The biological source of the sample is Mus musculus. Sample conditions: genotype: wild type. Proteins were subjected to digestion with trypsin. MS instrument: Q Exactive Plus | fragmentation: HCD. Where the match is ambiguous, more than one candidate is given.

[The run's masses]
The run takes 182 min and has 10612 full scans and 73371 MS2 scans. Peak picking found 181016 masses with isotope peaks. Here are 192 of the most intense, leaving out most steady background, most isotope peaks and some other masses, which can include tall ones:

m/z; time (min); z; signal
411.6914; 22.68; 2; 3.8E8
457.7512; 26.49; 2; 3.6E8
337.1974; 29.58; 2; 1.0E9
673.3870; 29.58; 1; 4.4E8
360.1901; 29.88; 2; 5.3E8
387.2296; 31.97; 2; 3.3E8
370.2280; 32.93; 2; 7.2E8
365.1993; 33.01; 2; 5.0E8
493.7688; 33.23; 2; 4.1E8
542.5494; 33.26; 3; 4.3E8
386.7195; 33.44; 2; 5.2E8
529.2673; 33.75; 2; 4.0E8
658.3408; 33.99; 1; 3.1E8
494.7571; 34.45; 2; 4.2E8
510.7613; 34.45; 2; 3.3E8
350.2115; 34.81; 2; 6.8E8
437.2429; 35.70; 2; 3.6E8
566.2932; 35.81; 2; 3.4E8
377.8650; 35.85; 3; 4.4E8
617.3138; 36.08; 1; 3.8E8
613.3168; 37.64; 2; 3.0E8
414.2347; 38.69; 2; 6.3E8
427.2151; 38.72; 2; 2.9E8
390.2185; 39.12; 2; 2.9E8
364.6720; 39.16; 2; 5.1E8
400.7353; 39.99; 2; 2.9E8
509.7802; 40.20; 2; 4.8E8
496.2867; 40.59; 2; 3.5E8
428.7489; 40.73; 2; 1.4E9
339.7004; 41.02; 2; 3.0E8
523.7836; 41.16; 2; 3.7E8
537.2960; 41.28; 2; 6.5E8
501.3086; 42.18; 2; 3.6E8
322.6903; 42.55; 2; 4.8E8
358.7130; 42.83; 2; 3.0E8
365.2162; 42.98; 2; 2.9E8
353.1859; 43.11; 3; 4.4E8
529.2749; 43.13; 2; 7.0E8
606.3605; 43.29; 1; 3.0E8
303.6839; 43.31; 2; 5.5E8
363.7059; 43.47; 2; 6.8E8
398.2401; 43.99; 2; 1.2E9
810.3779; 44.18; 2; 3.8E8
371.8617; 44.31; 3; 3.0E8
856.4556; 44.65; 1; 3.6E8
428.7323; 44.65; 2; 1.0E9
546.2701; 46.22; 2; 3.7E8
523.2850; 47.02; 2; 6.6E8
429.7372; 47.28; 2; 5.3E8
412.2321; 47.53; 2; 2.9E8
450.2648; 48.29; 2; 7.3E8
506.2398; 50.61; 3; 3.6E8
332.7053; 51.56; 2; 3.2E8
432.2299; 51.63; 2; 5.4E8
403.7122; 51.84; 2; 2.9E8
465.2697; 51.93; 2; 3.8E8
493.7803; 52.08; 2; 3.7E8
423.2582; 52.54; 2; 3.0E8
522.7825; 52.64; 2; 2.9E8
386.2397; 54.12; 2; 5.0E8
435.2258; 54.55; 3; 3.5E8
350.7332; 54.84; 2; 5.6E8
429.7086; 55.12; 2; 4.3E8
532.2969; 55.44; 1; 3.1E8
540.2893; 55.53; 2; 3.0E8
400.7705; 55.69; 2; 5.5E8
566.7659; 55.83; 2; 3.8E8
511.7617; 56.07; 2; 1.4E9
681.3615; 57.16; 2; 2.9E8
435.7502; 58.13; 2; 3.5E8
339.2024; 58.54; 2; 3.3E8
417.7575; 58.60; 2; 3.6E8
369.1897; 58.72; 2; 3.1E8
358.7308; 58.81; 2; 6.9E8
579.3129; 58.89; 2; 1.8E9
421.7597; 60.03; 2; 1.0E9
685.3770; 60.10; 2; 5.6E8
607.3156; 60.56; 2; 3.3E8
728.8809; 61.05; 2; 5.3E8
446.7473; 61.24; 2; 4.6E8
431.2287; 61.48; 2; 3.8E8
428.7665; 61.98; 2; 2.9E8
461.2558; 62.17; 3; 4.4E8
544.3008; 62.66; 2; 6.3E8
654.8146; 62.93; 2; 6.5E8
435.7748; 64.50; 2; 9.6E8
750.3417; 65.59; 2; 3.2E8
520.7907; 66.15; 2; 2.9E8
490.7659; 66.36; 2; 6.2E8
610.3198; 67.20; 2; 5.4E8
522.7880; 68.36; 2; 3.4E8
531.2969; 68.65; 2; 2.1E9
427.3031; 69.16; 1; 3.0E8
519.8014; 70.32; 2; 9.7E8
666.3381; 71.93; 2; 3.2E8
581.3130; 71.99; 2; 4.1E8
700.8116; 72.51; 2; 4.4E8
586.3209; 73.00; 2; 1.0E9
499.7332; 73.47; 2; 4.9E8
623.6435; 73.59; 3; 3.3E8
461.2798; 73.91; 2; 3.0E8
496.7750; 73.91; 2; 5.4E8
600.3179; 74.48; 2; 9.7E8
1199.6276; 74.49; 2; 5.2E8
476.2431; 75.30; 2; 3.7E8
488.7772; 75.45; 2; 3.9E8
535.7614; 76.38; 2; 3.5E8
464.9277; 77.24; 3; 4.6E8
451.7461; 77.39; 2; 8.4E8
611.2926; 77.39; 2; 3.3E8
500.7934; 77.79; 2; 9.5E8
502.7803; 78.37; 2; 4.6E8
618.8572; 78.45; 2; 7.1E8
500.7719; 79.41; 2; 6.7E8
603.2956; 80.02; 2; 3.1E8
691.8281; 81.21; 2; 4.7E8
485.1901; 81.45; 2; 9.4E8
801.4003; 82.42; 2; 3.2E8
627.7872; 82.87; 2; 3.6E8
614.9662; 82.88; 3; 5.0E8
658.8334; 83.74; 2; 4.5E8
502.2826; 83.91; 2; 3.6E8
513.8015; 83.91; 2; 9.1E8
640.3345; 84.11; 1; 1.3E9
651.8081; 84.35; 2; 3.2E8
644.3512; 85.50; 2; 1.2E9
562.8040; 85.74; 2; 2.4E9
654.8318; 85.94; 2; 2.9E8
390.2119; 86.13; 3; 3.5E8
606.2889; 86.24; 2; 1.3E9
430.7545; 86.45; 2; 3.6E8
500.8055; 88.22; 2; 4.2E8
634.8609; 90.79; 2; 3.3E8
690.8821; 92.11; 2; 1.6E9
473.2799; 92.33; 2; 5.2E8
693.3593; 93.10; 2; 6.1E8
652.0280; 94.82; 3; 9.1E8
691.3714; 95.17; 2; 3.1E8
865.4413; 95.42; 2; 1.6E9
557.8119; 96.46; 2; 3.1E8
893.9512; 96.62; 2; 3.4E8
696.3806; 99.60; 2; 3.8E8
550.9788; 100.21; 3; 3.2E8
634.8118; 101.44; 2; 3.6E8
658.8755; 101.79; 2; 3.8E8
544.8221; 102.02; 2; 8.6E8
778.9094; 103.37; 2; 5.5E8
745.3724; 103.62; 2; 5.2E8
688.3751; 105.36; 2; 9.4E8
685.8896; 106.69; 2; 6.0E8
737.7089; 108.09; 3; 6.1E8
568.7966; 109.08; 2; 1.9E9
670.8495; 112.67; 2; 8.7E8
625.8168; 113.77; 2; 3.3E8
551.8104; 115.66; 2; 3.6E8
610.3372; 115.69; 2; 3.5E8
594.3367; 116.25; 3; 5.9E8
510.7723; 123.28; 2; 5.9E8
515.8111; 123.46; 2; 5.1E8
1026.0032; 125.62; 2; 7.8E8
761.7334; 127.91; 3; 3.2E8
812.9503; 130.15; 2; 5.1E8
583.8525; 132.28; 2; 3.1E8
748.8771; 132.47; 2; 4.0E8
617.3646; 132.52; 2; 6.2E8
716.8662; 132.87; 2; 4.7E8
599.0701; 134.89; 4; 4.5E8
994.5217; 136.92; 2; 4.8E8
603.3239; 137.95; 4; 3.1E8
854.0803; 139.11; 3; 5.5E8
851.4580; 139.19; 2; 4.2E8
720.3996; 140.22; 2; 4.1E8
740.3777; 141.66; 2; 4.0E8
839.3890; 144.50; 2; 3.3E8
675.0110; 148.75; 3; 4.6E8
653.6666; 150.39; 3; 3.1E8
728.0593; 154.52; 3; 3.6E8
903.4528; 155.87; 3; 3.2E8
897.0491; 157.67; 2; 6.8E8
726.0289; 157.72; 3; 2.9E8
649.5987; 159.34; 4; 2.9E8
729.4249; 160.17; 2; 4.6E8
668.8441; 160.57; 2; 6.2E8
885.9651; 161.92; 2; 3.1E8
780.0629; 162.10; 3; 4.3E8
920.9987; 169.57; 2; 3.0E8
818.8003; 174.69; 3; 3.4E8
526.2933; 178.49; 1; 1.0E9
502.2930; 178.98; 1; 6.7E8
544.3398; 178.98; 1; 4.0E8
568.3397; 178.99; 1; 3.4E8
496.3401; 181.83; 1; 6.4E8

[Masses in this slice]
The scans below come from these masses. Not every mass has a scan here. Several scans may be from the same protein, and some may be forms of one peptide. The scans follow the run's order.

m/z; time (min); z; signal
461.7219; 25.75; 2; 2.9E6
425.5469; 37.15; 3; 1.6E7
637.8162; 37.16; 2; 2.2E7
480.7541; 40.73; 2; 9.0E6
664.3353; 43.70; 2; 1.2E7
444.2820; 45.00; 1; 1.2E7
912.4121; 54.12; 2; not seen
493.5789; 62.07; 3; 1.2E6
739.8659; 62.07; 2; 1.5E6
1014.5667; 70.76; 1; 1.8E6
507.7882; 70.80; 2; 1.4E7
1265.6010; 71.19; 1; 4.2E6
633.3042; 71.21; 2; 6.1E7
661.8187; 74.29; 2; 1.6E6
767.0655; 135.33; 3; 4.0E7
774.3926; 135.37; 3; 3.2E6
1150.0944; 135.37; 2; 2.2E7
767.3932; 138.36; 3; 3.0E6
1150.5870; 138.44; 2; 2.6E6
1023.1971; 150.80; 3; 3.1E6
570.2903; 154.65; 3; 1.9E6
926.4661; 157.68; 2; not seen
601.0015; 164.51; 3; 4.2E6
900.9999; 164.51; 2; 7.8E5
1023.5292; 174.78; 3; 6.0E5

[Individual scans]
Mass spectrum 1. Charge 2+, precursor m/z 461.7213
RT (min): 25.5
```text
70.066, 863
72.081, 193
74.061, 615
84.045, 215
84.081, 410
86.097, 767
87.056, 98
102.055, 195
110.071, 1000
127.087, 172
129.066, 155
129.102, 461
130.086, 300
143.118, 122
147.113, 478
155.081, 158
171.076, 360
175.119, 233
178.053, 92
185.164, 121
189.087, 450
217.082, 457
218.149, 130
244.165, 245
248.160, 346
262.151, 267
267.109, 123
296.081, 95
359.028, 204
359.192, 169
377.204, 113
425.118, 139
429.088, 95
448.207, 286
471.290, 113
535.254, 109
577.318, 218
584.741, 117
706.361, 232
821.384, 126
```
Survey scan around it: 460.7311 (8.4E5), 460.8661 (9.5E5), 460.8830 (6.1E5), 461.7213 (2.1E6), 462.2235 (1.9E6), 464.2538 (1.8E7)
Sequence: TDESIETK
P(correct): 99%
Source protein: Succinate dehydrogenase assembly factor 2, mitochondrial (Sdhaf2, Q8C6I2)
Ions assigned: [(74.06, "a1"), (84.05, "imm. E-H2O"), (84.08, "imm. K-NH3"), (86.10, "imm. L/I"), (102.06, "imm. E"), (129.10, "y1-H2O"), (130.09, "y1-NH3"), (147.11, "y1"), (189.09, "a2"), (217.08, "b2"), (248.16, "y2"), (359.19, "y3-H2O"), (377.20, "y3"), (577.32, "y5"), (706.36, "y6"), (821.38, "y7")]

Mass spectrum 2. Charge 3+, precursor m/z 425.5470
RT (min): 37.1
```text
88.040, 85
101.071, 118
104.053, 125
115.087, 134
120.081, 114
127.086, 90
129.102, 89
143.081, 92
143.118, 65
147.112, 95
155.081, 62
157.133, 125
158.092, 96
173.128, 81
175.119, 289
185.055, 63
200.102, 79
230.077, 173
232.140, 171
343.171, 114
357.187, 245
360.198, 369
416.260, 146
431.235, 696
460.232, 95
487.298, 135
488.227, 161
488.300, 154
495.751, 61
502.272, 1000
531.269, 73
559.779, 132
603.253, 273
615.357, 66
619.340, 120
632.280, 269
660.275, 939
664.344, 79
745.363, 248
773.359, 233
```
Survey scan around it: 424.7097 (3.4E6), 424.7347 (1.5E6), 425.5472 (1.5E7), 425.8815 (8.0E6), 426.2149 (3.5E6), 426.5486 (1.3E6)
Sequence: RAEMN(deam)GLAAQGR
P(correct): 99%
Source protein: Fructose-bisphosphate aldolase C (Aldoc, P05063)
Ions assigned: [(101.07, "imm. Q"), (104.05, "imm. M"), (115.09, "internal AA-CO"), (143.08, "internal AA"), (158.09, "y1-NH3"), (175.12, "y1"), (200.10, "internal AQ"), (232.14, "y2"), (343.17, "y3-NH3"), (357.19, "b3"), (360.20, "y3"), (431.24, "y4"), (460.23, "a4"), (488.23, "b4"), (502.27, "y5"), (603.25, "b5"), (615.36, "y6"), (632.28, "a6"), (660.28, "b6"), (745.36, "a7"), (773.36, "b7")]

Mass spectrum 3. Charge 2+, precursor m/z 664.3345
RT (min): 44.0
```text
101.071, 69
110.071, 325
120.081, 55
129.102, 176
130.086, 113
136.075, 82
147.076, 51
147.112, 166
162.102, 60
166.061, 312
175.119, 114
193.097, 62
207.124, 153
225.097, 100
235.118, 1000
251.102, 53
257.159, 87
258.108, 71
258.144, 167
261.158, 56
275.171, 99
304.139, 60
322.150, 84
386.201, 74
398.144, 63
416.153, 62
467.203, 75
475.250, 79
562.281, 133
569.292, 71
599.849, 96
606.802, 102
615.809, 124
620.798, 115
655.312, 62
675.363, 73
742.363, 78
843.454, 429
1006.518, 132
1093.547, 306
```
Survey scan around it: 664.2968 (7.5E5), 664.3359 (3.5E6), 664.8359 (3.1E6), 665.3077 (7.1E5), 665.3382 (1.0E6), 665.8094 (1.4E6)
Sequence: PHSYPALSAEQK
P(correct): 99%
Source protein: Fructose-bisphosphate aldolase C (Aldoc, P05063)
Ions assigned: [(101.07, "imm. Q"), (110.07, "imm. H"), (129.10, "y1-H2O"), (130.09, "y1-NH3"), (136.08, "imm. Y"), (147.11, "y1"), (207.12, "a2"), (225.10, "internal HS"), (235.12, "b2"), (251.10, "internal SY"), (257.16, "y2-H2O"), (258.11, "internal EQ"), (258.14, "y2-NH3"), (275.17, "y2"), (304.14, "b3-H2O"), (322.15, "b3"), (386.20, "y3-H2O"), (467.20, "b4-H2O"), (475.25, "y4"), (562.28, "y5"), (569.29, "internal PALSAE"), (606.80, "y11-H2O(2+)"), (615.81, "y11(2+)"), (675.36, "y6"), (843.45, "y8"), (1006.52, "y9"), (1093.55, "y10")]

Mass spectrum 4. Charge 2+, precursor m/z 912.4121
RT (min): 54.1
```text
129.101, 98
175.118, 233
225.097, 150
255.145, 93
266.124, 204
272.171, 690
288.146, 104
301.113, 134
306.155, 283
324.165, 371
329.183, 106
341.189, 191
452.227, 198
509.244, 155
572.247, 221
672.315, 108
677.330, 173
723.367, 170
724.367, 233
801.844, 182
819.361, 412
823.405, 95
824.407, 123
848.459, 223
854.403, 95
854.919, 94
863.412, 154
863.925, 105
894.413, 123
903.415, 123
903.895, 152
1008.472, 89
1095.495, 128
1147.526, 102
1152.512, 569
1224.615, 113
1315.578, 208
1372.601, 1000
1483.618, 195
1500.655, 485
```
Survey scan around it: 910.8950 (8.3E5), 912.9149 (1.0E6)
Sequence: VSHQGYGSTTEFEEPR
P(correct): 99%
Source protein: Alpha-2-macroglobulin receptor-associated protein (Lrpap1, P55302)
Ions assigned: [(175.12, "y1"), (225.10, "internal SH"), (255.15, "y2-NH3"), (266.12, "internal HQ"), (272.17, "y2"), (306.16, "b3-H2O"), (324.17, "b3"), (452.23, "b4"), (509.24, "b5"), (672.32, "b6"), (677.33, "y5"), (819.36, "y14(2+)"), (903.42, "precursor-H2O(2+)"), (903.90, "precursor-NH3(2+)"), (1008.47, "y8"), (1095.50, "y9"), (1152.51, "y10"), (1315.58, "y11"), (1372.60, "y12"), (1483.62, "y13-NH3"), (1500.66, "y13")]

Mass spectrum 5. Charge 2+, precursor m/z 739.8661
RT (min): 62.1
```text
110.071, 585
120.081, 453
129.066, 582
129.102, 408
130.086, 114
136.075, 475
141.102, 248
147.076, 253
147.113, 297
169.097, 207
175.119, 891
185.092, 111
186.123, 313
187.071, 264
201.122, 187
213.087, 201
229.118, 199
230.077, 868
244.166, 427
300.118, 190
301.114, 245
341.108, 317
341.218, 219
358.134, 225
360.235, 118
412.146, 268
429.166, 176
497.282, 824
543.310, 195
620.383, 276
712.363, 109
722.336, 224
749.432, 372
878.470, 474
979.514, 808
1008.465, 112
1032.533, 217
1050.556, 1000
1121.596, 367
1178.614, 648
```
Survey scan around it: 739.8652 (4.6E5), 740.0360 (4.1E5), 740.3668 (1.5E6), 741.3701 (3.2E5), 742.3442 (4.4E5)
Sequence: DNAGAATEEFIK(cam)R
P(correct): 90%
Source protein: Fructose-bisphosphate aldolase C (Aldoc, P05063)
Ions assigned: [(120.08, "imm. F"), (129.07, "internal AG"), (175.12, "y1"), (230.08, "b2"), (301.11, "b3"), (341.11, "b4-NH3"), (358.13, "b4"), (360.24, "y2"), (412.15, "b5-NH3"), (620.38, "y4"), (749.43, "y5"), (878.47, "y6"), (979.51, "y7"), (1050.56, "y8"), (1121.60, "y9"), (1178.61, "y10")]

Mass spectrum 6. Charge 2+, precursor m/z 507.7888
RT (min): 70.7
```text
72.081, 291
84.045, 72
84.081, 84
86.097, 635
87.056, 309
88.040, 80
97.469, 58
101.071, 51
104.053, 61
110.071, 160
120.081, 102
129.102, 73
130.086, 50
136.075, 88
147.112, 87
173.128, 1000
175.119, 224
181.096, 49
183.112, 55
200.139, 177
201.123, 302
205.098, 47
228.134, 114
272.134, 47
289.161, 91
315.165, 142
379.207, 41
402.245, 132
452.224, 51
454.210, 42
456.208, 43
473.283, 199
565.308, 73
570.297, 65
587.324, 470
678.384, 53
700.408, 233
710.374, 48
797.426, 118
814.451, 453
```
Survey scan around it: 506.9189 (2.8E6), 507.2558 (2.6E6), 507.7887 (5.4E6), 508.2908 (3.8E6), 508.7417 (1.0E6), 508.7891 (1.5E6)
Sequence: SLNLNAINR
P(correct): 99%
Source protein: Fructose-bisphosphate aldolase C (Aldoc, P05063)
Ions assigned: [(86.10, "imm. L/I"), (87.06, "imm. N"), (173.13, "a2"), (175.12, "y1"), (183.11, "b2-H2O"), (200.14, "internal LN-CO"), (201.12, "b2"), (228.13, "internal LN"), (272.13, "y2-NH3"), (289.16, "y2"), (315.17, "b3"), (402.25, "y3"), (473.28, "y4"), (570.30, "y5-NH3"), (587.32, "y5"), (700.41, "y6"), (797.43, "y7-NH3"), (814.45, "y7")]

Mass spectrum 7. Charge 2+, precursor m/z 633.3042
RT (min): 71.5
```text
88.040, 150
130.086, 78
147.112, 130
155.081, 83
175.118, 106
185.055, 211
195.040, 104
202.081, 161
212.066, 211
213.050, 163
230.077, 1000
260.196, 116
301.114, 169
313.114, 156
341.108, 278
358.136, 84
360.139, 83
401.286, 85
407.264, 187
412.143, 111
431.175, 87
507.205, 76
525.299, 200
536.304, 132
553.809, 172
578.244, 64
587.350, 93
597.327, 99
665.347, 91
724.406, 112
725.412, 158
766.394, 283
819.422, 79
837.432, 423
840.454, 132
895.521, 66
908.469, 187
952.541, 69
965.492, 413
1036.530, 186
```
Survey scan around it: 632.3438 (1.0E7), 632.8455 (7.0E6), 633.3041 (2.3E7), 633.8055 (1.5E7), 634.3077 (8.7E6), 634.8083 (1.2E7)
Relative to scan 5, the neutral mass is about 213.12 Da lighter. Shared peaks include scan 5's b2, b3 and b4. Shifted by that mass: that scan's y2 to 147.11 (y1 here), y4 to 407.26 (y3 here), y5 to 536.30 (y4 here), y6 to 665.35 (y5 here), y7 to 766.39 (y6 here).
Sequence: DNAGAATEEFIK
P(correct): 99%
Source protein: Fructose-bisphosphate aldolase C (Aldoc, P05063)
Ions assigned: [(88.04, "a1"), (130.09, "y1-NH3"), (147.11, "y1"), (202.08, "a2"), (212.07, "b2-H2O"), (213.05, "b2-NH3"), (230.08, "b2"), (260.20, "y2"), (301.11, "b3"), (341.11, "b4-NH3"), (358.14, "b4"), (360.14, "internal TEE"), (407.26, "y3"), (412.14, "b5-NH3"), (431.18, "internal ATEE"), (507.21, "internal TEEF"), (536.30, "y4"), (665.35, "y5"), (766.39, "y6"), (819.42, "y7-H2O"), (837.43, "y7"), (908.47, "y8"), (965.49, "y9"), (1036.53, "y10")]

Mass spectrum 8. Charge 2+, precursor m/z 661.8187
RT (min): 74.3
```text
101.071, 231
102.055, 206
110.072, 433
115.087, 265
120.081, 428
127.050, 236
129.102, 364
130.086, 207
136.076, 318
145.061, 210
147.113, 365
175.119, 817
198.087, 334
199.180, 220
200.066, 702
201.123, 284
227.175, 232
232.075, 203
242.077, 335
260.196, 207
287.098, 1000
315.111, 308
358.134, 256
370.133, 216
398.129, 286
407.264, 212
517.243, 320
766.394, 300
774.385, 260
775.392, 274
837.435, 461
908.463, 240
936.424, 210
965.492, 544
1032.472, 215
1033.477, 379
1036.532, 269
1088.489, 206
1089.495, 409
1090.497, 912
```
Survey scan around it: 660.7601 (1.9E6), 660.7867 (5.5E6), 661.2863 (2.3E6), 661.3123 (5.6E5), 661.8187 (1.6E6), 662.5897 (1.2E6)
Against scan 7, the neutral mass is about 57.03 Da heavier. Recurring here: that scan's y1, y2, y3, y6, y7, y8, y9 and y10. Shifted by that mass: that scan's b2 to 287.10, b3 to 358.13.
Sequence: (cam)-DNAGAATEEFIK
P(correct): 60%
Next best: D(cam)NAGAATEEFIK (prob. 10%); something else (prob. 30%)
Same sequence; the site is what is uncertain.
Source protein: Fructose-bisphosphate aldolase C (Aldoc, P05063), if the peptide is right
Ions assigned for the first candidate: [(102.06, "imm. E"), (120.08, "imm. F"), (129.10, "y1-H2O"), (130.09, "y1-NH3"), (145.06, "a1"), (147.11, "y1"), (260.20, "y2"), (287.10, "b2"), (358.13, "b3"), (398.13, "b4-NH3"), (407.26, "y3"), (766.39, "y6"), (837.44, "y7"), (908.46, "y8"), (965.49, "y9"), (1036.53, "y10")]

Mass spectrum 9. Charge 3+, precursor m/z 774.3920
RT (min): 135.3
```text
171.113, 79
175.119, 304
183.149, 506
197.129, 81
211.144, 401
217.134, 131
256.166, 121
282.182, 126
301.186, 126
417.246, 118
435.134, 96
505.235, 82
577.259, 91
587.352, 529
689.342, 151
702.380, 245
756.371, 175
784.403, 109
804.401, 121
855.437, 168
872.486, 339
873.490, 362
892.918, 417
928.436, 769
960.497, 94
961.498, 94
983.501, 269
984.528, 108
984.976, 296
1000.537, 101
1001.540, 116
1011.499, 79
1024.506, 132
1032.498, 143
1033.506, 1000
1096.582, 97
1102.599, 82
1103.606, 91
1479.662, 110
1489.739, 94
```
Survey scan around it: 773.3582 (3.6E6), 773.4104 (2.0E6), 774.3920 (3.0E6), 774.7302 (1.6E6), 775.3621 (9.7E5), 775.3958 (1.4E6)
Sequence: GVVPLAGTDGETTTQGLDGLLER + a sodium ion in place of a proton (+21.982 Da) (site open)
P(correct): 90%
Source protein: Fructose-bisphosphate aldolase C (Aldoc, P05063)
Ions assigned: [(171.11, "internal GL"), (175.12, "y1"), (183.15, "internal PL-CO"), (197.13, "internal VP"), (211.14, "internal PL"), (256.17, "b3"), (282.18, "internal PLA"), (417.25, "y3"), (577.26, "internal PLAGTD(na)"), (587.35, "y5"), (689.34, "y20(3+)"), (702.38, "y6"), (872.49, "y8"), (873.49, "y8 iso1"), (892.92, "y17(2+)"), (928.44, "y18(2+)"), (984.98, "y19(2+)"), (1000.54, "y9"), (1001.54, "y9 iso1"), (1024.51, "y20-H2O(2+)"), (1033.51, "y20(2+)"), (1489.74, "y14")]

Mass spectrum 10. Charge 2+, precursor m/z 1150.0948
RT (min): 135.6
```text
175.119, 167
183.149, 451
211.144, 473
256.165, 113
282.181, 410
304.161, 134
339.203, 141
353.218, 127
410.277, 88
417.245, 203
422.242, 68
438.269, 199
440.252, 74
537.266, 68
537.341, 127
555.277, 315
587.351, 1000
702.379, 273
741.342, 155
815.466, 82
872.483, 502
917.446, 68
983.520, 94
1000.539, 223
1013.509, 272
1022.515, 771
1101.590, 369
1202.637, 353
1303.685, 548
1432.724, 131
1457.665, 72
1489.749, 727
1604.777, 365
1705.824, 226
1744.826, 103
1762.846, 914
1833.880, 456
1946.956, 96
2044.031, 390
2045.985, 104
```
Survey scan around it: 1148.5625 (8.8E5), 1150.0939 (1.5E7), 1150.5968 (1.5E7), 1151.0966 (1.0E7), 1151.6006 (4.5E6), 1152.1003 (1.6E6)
Relative to scan 9, the neutral mass is about 21.98 Da lighter. Recurring here: scan 9's b3, y1, y3, y5, y6, y8, y9 and y14. Shifted by that mass, divided by the ion's charge: scan 9's y18(2+) to 917.45, y20(2+) to 1022.52.
Sequence: GVVPLAGTDGETTTQGLDGLLER
P(correct): 99%
Source protein: Fructose-bisphosphate aldolase C (Aldoc, P05063)
Ions assigned: [(175.12, "y1"), (183.15, "internal PL-CO"), (211.14, "internal PL"), (256.17, "b3"), (282.18, "internal PLA"), (304.16, "y2"), (339.20, "internal PLAG"), (353.22, "b4"), (417.25, "y3"), (440.25, "internal PLAGT"), (537.34, "b6"), (555.28, "internal PLAGTD"), (587.35, "y5"), (702.38, "y6"), (815.47, "y7"), (872.48, "y8"), (917.45, "y18(2+)"), (983.52, "y9-NH3"), (1000.54, "y9"), (1013.51, "y20-H2O(2+)"), (1022.52, "y20(2+)"), (1101.59, "y10"), (1202.64, "y11"), (1303.69, "y12"), (1432.72, "y13"), (1489.75, "y14"), (1604.78, "y15"), (1705.82, "y16"), (1744.83, "y17-H2O"), (1762.85, "y17"), (1833.88, "y18"), (1946.96, "y19"), (2044.03, "y20")]

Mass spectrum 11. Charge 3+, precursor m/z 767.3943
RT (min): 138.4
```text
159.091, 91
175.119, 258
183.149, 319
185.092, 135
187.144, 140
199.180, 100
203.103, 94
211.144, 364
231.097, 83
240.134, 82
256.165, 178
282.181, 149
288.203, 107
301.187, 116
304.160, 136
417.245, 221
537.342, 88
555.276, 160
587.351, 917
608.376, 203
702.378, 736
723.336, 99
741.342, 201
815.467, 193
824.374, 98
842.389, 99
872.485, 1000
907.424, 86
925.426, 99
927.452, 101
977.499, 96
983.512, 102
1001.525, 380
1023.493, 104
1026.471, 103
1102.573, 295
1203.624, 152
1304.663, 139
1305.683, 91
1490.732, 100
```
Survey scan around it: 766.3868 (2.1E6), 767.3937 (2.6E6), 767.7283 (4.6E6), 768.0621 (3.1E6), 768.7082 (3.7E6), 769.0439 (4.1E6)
Relative to scan 10, the neutral mass is about 0.99 Da heavier. Shared peaks include that scan's b6, y1, y2, y3, y5, y6, y7 and y8. Shifted by that mass: scan 10's y9 to 1001.53, y10 to 1102.57, y11 to 1203.62, y12 to 1304.66, y14 to 1490.73.
Sequence: GVVPLAGTDGETTTQ(deam)GLDGLLER
P(correct): 99%
Source protein: Fructose-bisphosphate aldolase C (Aldoc, P05063)
Ions assigned: [(175.12, "y1"), (183.15, "internal PL-CO"), (185.09, "internal TT-H2O"), (203.10, "internal TT"), (211.14, "internal PL"), (231.10, "internal ET"), (256.17, "b3"), (282.18, "internal PLA"), (304.16, "y2"), (417.25, "y3"), (537.34, "b6"), (555.28, "internal PLAGTD"), (587.35, "y5"), (702.38, "y6"), (815.47, "y7"), (872.49, "y8"), (983.51, "y9-H2O"), (1001.53, "y9"), (1102.57, "y10"), (1203.62, "y11"), (1304.66, "y12"), (1490.73, "y14")]

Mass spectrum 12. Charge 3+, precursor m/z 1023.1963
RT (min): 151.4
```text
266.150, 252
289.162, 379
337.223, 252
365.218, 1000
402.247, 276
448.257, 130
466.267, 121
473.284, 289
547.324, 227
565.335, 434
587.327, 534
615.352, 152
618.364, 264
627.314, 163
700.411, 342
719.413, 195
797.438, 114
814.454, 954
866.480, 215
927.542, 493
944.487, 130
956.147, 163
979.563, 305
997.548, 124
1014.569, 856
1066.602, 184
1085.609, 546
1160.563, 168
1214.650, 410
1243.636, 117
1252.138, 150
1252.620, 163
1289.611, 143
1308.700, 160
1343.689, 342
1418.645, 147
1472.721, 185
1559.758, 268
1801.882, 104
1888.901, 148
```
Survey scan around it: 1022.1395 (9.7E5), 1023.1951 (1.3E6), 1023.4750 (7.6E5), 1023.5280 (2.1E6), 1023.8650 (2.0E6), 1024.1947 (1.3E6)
Compared with scan 6, the neutral mass is about 2053.00 Da heavier. Shared peaks include that scan's y2, y3, y4, y5, y6 and y7.
Sequence: TVPPAVPGVTFLSGGQSEEEASLNLNAINR
P(correct): 99%
Source protein: Fructose-bisphosphate aldolase C (Aldoc, P05063)
Ions assigned: [(266.15, "internal PPA"), (289.16, "y2"), (365.22, "internal VPPA"), (402.25, "y3"), (448.26, "b5-H2O"), (466.27, "b5"), (473.28, "y4"), (547.32, "b6-H2O"), (565.34, "b6"), (587.33, "y5"), (615.35, "internal PGVTFL"), (700.41, "y6"), (719.41, "b8"), (814.45, "y7"), (927.54, "y8"), (997.55, "y9-NH3"), (1014.57, "y9"), (1066.60, "b11"), (1085.61, "y10"), (1214.65, "y11"), (1343.69, "y12"), (1559.76, "y14"), (1801.88, "y17"), (1888.90, "y18")]

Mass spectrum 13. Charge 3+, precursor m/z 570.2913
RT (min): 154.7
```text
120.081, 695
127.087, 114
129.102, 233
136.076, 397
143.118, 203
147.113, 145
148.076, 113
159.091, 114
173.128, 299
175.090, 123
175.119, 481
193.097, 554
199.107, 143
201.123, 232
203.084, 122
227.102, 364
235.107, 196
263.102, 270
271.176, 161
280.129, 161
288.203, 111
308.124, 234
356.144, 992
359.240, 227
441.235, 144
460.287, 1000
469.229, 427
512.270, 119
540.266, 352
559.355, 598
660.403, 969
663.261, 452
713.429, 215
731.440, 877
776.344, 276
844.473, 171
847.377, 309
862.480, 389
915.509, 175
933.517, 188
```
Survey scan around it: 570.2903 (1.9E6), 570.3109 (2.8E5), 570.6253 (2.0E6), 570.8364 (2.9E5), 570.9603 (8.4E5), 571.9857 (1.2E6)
Sequence: (cam)-YSPEEIAMATVTALR
P(correct): 70%
Next best: something else (prob. 30%)
Source protein: Fructose-bisphosphate aldolase C (Aldoc, P05063), if the peptide is right
Ions assigned: [(136.08, "imm. Y"), (173.13, "internal TV-CO"), (175.09, "internal AM-CO"), (175.12, "y1"), (193.10, "a1"), (199.11, "internal PE-CO"), (201.12, "internal TV"), (203.08, "internal AM"), (227.10, "internal PE"), (271.18, "y2-NH3"), (280.13, "a2"), (288.20, "y2"), (308.12, "b2"), (356.14, "internal PEE"), (359.24, "y3"), (460.29, "y4"), (469.23, "internal PEEI"), (540.27, "internal PEEIA"), (559.36, "y5"), (660.40, "y6"), (663.26, "b5"), (713.43, "y7-H2O"), (731.44, "y7"), (776.34, "b6"), (844.47, "y8-H2O"), (847.38, "b7"), (862.48, "y8"), (915.51, "y9-H2O"), (933.52, "y9")]

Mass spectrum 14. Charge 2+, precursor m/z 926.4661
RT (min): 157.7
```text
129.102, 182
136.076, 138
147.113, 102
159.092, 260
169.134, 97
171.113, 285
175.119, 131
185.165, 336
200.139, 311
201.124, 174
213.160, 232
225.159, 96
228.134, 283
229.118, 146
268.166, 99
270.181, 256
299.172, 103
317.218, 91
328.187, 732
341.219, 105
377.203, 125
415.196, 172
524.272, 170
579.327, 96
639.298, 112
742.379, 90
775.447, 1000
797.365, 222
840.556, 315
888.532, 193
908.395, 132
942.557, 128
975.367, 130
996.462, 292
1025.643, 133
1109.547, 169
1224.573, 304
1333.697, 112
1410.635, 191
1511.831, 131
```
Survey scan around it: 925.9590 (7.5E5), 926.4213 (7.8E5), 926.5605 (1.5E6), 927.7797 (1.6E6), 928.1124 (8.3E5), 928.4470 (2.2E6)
Sequence: VIDLWDLAQSAN(deam)FTEK picked at isotope +1
P(correct): 80%
Next best: something else (prob. 20%)
Source protein: Alpha-2-macroglobulin receptor-associated protein (Lrpap1, P55302), if the peptide is right
Ions assigned: [(129.10, "y1-H2O"), (147.11, "y1"), (159.09, "imm. W"), (185.17, "a2"), (201.12, "internal ID-CO"), (213.16, "b2"), (229.12, "internal ID"), (328.19, "b3"), (377.20, "y3"), (415.20, "internal DLW"), (524.27, "y4"), (639.30, "y5"), (742.38, "b6"), (797.37, "y7"), (908.40, "y8-NH3"), (996.46, "y9"), (1109.55, "y10"), (1224.57, "y11")]

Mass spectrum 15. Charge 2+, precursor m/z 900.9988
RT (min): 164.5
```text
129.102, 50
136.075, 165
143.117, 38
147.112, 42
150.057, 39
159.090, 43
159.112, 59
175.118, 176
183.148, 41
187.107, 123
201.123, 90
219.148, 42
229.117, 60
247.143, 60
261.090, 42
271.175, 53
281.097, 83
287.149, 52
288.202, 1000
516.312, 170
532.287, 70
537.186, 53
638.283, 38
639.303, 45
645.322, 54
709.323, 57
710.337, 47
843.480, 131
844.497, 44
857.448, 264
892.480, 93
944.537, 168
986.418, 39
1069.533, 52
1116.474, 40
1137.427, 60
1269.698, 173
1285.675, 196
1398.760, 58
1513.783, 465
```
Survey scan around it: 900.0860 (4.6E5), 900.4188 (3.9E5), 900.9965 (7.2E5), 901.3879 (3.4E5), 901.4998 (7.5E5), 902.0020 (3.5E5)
Sequence: DIFRPLDILSDLDLR
P(correct): 99%
Source protein: Leucine-rich repeat LGI family member 3 (Lgi3, Q8K406)
Ions assigned: [(175.12, "y1"), (201.12, "a2"), (229.12, "b2"), (271.18, "y2-NH3"), (288.20, "y2"), (516.31, "y4"), (532.29, "b4"), (843.48, "y14(2+)"), (857.45, "b7"), (892.48, "precursor-NH3(2+)"), (944.54, "y8"), (1269.70, "y11"), (1285.68, "b11"), (1398.76, "b12"), (1513.78, "b13")]

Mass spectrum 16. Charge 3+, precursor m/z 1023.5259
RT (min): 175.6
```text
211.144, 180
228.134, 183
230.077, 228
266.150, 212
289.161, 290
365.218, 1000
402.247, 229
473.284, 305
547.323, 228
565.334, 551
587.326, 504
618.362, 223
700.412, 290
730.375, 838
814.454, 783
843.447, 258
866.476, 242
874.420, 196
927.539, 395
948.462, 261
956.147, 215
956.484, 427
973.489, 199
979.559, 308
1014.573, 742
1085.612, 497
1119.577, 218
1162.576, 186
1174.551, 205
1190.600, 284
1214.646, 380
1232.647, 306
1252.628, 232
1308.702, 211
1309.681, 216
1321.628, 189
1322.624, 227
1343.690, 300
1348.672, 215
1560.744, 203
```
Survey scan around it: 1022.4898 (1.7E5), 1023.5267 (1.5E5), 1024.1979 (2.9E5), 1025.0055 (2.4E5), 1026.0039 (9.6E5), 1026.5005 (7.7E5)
Sequence: TVPPAVPGVTFLSGGQSEEEASLNLNAINR picked at isotope +1
P(correct): 55%
Next best: TVPPAVPGVTFLSGGQ(deam)SEEEASLNLNAINR (prob. 25%); something else (prob. 20%)
Deamidation and a 13C precursor both add about 1 Da.
Source protein: Fructose-bisphosphate aldolase C (Aldoc, P05063), if the peptide is right
Ions assigned for the first candidate: [(228.13, "internal LN"), (266.15, "internal PPA"), (289.16, "y2"), (365.22, "internal VPPA"), (402.25, "y3"), (473.28, "y4"), (547.32, "b6-H2O"), (565.33, "b6"), (587.33, "y5"), (700.41, "y6"), (814.45, "y7"), (927.54, "y8"), (1014.57, "y9"), (1085.61, "y10"), (1214.65, "y11"), (1343.69, "y12")]

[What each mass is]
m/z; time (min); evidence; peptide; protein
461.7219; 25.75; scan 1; TDESIETK; Sdhaf2
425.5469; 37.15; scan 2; RAEMN(deam)GLAAQGR; Aldoc
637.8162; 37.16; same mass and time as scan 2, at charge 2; RAEMN(deam)GLAAQGR; Aldoc
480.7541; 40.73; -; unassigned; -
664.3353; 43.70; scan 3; PHSYPALSAEQK; Aldoc
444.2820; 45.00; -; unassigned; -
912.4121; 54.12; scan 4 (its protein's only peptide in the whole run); VSHQGYGSTTEFEEPR; Lrpap1 (rests on one peptide)
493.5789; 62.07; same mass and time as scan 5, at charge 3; DNAGAATEEFIK(cam)R; Aldoc
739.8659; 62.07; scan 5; DNAGAATEEFIK(cam)R; Aldoc
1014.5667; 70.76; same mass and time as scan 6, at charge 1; SLNLNAINR; Aldoc
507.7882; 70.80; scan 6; SLNLNAINR; Aldoc
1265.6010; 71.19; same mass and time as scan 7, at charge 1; DNAGAATEEFIK; Aldoc
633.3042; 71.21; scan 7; DNAGAATEEFIK; Aldoc
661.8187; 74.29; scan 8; (cam)-DNAGAATEEFIK (uncertain); Aldoc, if the peptide is right
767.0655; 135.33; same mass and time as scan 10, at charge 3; GVVPLAGTDGETTTQGLDGLLER; Aldoc
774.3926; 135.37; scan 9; GVVPLAGTDGETTTQGLDGLLER with a sodium ion in place of a proton (+21.982 Da); the site is not settled; Aldoc
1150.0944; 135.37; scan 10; GVVPLAGTDGETTTQGLDGLLER; Aldoc
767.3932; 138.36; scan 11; GVVPLAGTDGETTTQ(deam)GLDGLLER; Aldoc
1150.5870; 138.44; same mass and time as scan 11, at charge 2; GVVPLAGTDGETTTQ(deam)GLDGLLER; Aldoc
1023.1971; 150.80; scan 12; TVPPAVPGVTFLSGGQSEEEASLNLNAINR; Aldoc
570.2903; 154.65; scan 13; (cam)-YSPEEIAMATVTALR (uncertain); Aldoc, if the peptide is right
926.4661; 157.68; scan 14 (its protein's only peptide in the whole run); VIDLWDLAQSAN(deam)FTEK picked at isotope +1 (uncertain); Lrpap1, if the peptide is right (rests on one peptide)
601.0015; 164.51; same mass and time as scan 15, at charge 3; DIFRPLDILSDLDLR; Lgi3
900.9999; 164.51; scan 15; DIFRPLDILSDLDLR; Lgi3
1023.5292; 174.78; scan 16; TVPPAVPGVTFLSGGQSEEEASLNLNAINR picked at isotope +1 (uncertain); Aldoc, if the peptide is right

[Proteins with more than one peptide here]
- Scans 2, 3, 5, 6, 7, 9, 10, 11 and 12: 7 peptides of Fructose-bisphosphate aldolase C (Aldoc, P05063). These scans cover residues 2-13, 112-134, 260-289 and 319-342 of its 363 residues. Scans 8, 13 and 16 may belong here too.